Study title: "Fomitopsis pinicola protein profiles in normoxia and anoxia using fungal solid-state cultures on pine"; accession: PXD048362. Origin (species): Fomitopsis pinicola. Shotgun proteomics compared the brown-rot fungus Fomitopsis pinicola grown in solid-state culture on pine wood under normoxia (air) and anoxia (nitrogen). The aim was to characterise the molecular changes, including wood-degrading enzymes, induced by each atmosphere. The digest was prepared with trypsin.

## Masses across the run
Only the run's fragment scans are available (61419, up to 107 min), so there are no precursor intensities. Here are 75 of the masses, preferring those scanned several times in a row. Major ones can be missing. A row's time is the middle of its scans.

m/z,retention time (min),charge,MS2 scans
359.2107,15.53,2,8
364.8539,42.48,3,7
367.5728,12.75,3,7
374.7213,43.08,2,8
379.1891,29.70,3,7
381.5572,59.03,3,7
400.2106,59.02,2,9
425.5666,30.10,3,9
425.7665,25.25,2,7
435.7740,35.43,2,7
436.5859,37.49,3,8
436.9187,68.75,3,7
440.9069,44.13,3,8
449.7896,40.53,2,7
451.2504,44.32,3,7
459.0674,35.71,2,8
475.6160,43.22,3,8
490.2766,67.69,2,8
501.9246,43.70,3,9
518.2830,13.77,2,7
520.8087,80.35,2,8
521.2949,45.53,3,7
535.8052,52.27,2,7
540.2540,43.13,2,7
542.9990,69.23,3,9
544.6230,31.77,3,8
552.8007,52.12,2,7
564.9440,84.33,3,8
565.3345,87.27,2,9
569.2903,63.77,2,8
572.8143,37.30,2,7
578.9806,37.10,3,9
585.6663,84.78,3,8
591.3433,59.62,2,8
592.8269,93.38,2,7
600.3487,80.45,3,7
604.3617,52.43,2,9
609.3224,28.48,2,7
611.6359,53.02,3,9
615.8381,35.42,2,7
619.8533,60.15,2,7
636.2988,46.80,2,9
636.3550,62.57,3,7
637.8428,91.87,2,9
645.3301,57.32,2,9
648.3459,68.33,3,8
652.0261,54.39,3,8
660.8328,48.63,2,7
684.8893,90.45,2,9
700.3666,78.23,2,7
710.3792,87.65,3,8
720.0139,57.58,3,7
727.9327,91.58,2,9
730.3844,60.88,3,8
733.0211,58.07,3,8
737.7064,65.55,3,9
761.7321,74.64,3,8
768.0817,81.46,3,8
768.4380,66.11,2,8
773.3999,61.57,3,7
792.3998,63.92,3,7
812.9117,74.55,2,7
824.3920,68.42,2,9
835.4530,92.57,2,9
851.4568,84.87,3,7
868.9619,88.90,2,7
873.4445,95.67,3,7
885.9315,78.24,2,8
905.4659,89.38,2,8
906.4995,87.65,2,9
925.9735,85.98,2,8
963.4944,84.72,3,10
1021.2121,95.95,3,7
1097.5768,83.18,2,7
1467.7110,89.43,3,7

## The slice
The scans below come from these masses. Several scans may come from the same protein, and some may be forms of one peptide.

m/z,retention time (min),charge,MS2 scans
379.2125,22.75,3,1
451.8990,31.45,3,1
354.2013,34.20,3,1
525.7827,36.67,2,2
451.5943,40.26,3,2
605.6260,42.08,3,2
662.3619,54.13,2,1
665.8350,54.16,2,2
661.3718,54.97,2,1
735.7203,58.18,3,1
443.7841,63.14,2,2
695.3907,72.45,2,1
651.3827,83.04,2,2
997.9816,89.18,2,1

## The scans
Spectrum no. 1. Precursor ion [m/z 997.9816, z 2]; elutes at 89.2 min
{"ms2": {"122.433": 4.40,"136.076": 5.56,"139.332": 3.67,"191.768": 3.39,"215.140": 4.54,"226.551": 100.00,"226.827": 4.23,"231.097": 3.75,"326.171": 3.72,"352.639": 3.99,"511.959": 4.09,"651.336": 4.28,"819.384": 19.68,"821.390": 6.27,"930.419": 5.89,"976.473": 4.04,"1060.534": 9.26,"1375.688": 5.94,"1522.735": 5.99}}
Best candidate: EITEFTDVLQPFC[Carbamidomethyl]NGPK
Confidence: 0.90
Assignments: y(7) at 819.384 | y(9) at 1060.534 | y(13) at 1522.735 | y(12) at 1375.688 | y(8)-NH3 at 930.419 | a(2) at 215.140 | b(3)-H2O at 326.171

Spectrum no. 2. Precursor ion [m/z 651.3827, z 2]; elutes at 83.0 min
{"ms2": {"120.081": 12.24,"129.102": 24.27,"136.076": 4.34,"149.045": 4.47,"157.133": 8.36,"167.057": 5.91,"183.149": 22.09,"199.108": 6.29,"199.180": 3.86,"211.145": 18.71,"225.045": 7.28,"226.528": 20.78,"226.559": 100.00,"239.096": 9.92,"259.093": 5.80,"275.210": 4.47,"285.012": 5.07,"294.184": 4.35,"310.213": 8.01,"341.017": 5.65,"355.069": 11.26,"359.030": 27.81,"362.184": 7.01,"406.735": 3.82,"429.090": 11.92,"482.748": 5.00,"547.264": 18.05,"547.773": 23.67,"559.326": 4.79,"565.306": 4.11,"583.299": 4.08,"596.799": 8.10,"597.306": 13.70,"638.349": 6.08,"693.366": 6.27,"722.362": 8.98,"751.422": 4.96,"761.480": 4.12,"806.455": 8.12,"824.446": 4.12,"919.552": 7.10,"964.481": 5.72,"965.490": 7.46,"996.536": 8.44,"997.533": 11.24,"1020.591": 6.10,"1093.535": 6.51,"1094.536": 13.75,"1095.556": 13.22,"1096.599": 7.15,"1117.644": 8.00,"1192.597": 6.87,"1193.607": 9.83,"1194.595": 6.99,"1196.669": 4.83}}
Best candidate: ALPTLLQYINR
Confidence: 0.90
Assignments: a(2) at 157.133 | y(6) at 806.455 | y(9) at 1117.644 | y(7) at 919.552 | y(5) at 693.366 | y(8) at 1020.591 | y(9)++ at 559.326 | imm. Y at 136.076 | y(4) at 565.306

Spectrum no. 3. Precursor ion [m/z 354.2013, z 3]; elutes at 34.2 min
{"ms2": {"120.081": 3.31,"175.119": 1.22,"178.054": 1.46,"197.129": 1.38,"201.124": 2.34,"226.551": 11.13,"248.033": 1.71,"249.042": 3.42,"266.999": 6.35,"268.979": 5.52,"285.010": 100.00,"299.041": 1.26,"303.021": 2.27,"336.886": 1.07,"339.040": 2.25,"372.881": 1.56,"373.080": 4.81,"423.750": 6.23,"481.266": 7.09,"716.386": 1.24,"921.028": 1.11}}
Best candidate: VDLSARPFR
Confidence: 0.90
Assignments: y(8)++ at 481.266 | y(7)++ at 423.750 | imm. F at 120.081 | y(6)-NH3 at 716.386 | y(1) at 175.119

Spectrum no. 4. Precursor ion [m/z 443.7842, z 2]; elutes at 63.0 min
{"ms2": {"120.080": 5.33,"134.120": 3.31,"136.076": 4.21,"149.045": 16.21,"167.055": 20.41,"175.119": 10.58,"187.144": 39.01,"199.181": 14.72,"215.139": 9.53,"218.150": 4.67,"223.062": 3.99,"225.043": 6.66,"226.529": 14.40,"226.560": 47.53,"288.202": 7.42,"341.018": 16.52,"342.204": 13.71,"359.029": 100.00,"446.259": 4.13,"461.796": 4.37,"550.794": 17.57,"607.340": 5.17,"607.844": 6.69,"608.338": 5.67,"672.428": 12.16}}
Best candidate: TLLLDIAK
Confidence: 0.45
Could also be: none of these 0.55
Assignments: a(2) at 187.144 | y(6) at 672.428 | b(2) at 215.139 | y(2) at 218.150 | y(4) at 446.259

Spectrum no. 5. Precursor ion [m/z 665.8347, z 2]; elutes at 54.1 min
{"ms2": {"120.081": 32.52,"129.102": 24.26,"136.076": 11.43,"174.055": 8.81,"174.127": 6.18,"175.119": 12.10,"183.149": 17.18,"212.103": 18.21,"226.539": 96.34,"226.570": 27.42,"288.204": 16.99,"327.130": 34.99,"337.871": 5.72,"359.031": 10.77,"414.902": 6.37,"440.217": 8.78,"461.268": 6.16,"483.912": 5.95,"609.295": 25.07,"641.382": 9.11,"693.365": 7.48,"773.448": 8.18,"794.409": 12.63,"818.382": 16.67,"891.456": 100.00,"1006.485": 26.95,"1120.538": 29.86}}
Best candidate: not identified

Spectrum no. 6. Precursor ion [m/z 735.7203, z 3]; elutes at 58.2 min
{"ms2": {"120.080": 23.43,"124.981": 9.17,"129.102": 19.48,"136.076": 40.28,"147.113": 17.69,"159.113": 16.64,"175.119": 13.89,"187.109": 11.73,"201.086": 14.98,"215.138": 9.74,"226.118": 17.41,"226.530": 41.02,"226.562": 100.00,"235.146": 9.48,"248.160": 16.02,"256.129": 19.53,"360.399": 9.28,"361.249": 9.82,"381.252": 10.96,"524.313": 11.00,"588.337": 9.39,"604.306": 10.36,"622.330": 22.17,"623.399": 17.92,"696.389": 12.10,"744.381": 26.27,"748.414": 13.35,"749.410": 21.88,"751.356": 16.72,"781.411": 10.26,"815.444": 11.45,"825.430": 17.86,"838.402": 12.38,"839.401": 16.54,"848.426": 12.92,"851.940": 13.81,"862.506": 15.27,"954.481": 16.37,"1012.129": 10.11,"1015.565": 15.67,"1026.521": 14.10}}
Best candidate: NKPLAVIGGGDSAAEEATYLTK
Confidence: 0.90
Assignments: imm. Y at 136.076 | y(1)-H2O at 129.102 | b(6) at 623.399 | y(7) at 825.430 | y(1) at 147.113 | b(2)-NH3 at 226.118 | y(8) at 954.481 | y(2) at 248.160 | y(6) at 696.389 | b(5) at 524.313 | internal PLAV at 381.252 | y(3) at 361.249

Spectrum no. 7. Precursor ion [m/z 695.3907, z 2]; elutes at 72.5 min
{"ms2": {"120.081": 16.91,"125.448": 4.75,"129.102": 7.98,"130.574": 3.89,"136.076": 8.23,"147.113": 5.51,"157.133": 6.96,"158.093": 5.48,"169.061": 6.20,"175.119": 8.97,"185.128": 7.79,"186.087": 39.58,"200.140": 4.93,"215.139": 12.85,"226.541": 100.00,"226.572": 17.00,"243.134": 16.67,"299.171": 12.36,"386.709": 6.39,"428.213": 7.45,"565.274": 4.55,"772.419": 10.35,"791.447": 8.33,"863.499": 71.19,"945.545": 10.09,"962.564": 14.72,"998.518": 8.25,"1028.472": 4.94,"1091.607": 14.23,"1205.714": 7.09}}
Best candidate: GQLEVPYTITLR
Confidence: 0.90
Assignments: y(7) at 863.499 | b(2) at 186.087 | internal LE at 243.134 | y(8) at 962.564 | y(9) at 1091.607 | internal TI at 215.139 | b(3) at 299.171 | y(8)-NH3 at 945.545 | y(1) at 175.119 | imm. Y at 136.076 | b(4) at 428.213 | b(2)-NH3 at 169.061 | a(2) at 158.093

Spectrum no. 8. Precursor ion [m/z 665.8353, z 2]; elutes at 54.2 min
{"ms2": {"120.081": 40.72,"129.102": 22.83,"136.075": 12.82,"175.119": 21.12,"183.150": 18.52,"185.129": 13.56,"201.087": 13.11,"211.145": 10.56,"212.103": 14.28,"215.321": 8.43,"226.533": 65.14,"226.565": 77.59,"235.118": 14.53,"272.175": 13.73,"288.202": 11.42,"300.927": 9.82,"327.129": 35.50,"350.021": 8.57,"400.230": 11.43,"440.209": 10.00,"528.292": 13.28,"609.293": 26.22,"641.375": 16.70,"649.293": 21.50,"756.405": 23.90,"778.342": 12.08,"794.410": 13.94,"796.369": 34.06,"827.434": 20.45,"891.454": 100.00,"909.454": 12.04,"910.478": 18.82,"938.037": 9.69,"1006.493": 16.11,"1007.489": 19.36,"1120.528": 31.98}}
Best candidate: no peptide assigned

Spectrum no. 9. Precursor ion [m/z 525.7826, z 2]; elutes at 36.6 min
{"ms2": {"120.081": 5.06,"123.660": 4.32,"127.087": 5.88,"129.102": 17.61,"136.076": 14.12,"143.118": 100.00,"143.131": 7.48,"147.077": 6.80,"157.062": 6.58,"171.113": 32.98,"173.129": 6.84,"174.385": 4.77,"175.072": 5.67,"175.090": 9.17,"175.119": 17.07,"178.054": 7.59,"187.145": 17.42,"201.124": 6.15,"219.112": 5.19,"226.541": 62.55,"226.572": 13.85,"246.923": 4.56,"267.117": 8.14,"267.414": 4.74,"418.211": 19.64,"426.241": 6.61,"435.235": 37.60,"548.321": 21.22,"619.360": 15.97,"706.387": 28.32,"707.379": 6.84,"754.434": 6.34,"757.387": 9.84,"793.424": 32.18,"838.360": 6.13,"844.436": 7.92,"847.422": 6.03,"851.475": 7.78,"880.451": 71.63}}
Best candidate: GISSSALPYR
Confidence: 0.99
Assignments: a(2) at 143.118 | y(8) at 880.451 | y(3) at 435.235 | b(2) at 171.113 | y(7) at 793.424 | y(6) at 706.387 | y(4) at 548.321 | y(3)-NH3 at 418.211 | y(1) at 175.119 | y(5) at 619.360 | imm. Y at 136.076 | internal IS-CO at 173.129 | internal SS-CO at 147.077 | internal SS-H2O at 157.062 | internal IS at 201.124 | internal SS at 175.072

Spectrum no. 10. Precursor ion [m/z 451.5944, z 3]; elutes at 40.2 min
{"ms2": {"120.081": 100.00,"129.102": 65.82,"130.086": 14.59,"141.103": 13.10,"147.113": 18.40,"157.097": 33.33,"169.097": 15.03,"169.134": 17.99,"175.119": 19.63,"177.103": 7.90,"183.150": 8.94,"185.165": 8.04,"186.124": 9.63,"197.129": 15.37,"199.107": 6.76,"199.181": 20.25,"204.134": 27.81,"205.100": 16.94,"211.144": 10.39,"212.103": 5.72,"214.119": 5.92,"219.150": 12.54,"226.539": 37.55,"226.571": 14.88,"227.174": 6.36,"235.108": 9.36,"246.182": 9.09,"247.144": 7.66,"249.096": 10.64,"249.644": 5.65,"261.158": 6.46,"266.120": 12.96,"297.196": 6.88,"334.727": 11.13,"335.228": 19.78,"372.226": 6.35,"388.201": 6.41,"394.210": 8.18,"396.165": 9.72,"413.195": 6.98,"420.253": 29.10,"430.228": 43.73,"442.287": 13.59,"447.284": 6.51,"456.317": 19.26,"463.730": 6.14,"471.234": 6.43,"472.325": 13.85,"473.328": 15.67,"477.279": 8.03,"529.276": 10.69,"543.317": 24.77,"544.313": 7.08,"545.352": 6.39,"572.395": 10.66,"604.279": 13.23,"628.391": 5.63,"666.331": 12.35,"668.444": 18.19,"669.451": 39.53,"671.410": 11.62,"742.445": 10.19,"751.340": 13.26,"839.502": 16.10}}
Best candidate: QHFLQATAPLVK
Confidence: 0.99
Assignments: imm. F at 120.081 | y(1)-H2O at 129.102 | y(4) at 456.317 | y(1) at 147.113 | y(1)-NH3 at 130.086 | b(2) at 266.120 | b(2)-NH3 at 249.096 | b(3)-NH3 at 396.165 | y(2) at 246.182 | b(3) at 413.195 | y(6) at 628.391

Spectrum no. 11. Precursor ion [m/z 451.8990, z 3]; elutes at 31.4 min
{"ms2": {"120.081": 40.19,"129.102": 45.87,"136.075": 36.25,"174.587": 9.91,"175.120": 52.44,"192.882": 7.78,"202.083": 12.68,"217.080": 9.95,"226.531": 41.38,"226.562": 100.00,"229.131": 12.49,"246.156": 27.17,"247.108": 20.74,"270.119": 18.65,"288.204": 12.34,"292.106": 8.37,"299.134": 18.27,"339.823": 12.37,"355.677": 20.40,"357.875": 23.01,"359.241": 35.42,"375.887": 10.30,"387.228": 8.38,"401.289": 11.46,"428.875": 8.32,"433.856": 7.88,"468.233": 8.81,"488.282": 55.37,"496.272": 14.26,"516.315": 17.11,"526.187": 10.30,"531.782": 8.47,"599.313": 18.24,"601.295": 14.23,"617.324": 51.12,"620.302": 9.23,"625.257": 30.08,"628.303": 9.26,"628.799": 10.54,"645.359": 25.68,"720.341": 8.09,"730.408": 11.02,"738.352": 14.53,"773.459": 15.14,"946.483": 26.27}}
Best candidate: QYASMKEDIIR
Confidence: 0.99
Assignments: y(1) at 175.120 | imm. Y at 136.075 | y(5) at 645.359 | y(4) at 516.315 | y(6) at 773.459 | y(8)++ at 496.272 | y(2) at 288.204 | y(3) at 401.289 | y(9)++ at 531.782 | y(6)++ at 387.228
Probably co-isolated: VGDHSEIEELAR (3+, m/z 452.22): y(2) at 246.156 | y(3) at 359.241 | y(4) at 488.282 | y(5) at 617.324 | b(6) at 625.257 | y(6) at 730.408 | y(8) at 946.483

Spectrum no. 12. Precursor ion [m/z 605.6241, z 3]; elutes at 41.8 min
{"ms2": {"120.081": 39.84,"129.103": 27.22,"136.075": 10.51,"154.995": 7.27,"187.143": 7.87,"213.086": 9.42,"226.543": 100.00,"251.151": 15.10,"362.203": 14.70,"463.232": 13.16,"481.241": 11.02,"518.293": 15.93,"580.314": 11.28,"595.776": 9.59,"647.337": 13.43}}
Best candidate: HLETVPDNDFEGVTNK
Confidence: 0.90
Assignments: imm. F at 120.081 | y(1)-H2O at 129.103 | y(5) at 518.293 | b(2) at 251.151 | y(3) at 362.203 | y(6) at 647.337 | b(4)-H2O at 463.232 | b(5) at 580.314 | b(4) at 481.241 | internal PD at 213.086

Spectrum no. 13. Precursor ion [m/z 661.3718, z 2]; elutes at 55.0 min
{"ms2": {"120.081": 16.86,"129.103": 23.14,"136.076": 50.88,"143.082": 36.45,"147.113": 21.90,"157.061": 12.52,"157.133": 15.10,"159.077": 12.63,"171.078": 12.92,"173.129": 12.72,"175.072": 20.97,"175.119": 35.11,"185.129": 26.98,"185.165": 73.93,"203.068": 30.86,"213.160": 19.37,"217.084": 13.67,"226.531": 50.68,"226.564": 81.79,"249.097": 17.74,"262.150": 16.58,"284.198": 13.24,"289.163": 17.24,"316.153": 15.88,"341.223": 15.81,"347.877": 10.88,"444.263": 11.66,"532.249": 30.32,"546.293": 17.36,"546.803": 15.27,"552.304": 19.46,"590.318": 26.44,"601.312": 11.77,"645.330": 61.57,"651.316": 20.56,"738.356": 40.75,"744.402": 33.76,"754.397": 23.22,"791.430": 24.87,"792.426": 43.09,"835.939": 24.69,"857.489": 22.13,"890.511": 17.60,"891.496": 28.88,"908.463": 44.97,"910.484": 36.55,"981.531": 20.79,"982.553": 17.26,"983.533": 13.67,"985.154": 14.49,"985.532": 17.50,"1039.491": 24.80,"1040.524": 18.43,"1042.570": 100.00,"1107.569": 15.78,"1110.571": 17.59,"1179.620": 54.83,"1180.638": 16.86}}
Best candidate: LVQAGSTLEYLK
Confidence: 0.90
Assignments: a(2) at 185.165 | imm. Y at 136.076 | y(8) at 910.484 | y(1)-H2O at 129.103 | y(1) at 147.113 | y(9) at 981.531 | y(4) at 552.304 | b(2) at 213.160 | y(10)-H2O++ at 546.293 | b(3) at 341.223

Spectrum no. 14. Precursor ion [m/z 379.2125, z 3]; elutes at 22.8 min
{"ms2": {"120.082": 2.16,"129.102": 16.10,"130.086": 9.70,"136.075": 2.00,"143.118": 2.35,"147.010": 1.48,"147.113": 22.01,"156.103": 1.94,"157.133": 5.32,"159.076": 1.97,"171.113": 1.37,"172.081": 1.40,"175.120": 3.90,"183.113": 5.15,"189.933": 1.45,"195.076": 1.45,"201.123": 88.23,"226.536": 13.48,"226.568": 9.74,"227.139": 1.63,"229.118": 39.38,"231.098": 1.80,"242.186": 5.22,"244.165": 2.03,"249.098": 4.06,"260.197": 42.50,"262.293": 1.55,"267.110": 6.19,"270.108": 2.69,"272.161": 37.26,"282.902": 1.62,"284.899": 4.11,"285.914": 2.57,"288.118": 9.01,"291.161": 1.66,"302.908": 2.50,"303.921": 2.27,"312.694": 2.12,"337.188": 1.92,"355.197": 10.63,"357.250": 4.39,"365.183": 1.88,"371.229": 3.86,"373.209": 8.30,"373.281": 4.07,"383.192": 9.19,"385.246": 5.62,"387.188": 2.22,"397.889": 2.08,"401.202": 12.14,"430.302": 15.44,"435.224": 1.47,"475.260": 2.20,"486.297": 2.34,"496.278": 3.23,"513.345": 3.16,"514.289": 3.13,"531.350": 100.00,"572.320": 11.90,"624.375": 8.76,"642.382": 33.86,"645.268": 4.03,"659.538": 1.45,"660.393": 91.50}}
Best candidate: no peptide assigned

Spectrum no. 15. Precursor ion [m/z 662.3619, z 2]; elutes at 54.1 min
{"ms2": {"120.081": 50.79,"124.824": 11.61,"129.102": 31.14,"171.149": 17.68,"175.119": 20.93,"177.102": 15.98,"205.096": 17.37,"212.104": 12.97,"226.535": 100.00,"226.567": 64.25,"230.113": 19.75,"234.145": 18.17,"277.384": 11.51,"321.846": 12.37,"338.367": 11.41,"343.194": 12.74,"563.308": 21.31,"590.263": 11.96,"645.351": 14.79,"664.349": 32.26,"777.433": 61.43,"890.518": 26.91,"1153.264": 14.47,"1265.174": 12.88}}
Best candidate: FGTQIITETVSK
Confidence: 0.99
Assignments: y(7) at 777.433 | imm. F at 120.081 | y(6) at 664.349 | y(1)-H2O at 129.102 | y(8) at 890.518 | y(5) at 563.308 | y(2) at 234.145 | b(2) at 205.096 | a(2) at 177.102

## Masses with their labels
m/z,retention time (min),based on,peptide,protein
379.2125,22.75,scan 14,unknown,-
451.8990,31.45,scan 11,QYASMKEDIIR,W2 domain-containing protein (S8EL27)
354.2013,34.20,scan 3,VDLSARPFR,thioredoxin-disulfide reductase (NADPH) (A0A165LB23)
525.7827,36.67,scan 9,GISSSALPYR,Small ribosomal subunit protein uS15 N-terminal domain-containing protein (S8EG86)
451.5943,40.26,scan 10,QHFLQATAPLVK,W2 domain-containing protein (S8EL27)
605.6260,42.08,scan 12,HLETVPDNDFEGVTNK,W2 domain-containing protein (S8EL27)
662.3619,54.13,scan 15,FGTQIITETVSK,thioredoxin-disulfide reductase (NADPH) (A0A165LB23)
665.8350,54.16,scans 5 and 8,unknown,-
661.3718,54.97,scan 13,LVQAGSTLEYLK,W2 domain-containing protein (S8EL27)
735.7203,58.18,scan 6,NKPLAVIGGGDSAAEEATYLTK,thioredoxin-disulfide reductase (NADPH) (A0A165LB23)
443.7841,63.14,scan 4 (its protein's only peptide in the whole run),TLLLDIAK (only a guess),"Phospho-2-dehydro-3-deoxyheptonate aldolase (S8EM33), if the peptide is right (rests on one peptide)"
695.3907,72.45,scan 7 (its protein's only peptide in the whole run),GQLEVPYTITLR,Uncharacterized protein (S8FUL3) (rests on one peptide)
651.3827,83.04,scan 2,ALPTLLQYINR,W2 domain-containing protein (S8EL27)
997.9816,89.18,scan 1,EITEFTDVLQPFC[Carbamidomethyl]NGPK,W2 domain-containing protein (S8EL27)

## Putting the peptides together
- Scans 1, 2, 10, 11, 12 and 13: 6 peptides of W2 domain-containing protein (FOMPIDRAFT_1021680, S8EL27, Fomitopsis schrenkii). These scans cover residues 42-69, 139-149, 256-266, 327-343 and 398-409 of its 421 residues.
- Scans 3, 6 and 15: 3 peptides of thioredoxin-disulfide reductase (NADPH) (DAEQUDRAFT_741476, A0A165LB23, Daedalea quercina). These scans cover residues 169-189 and 245-266 of its 415 residues.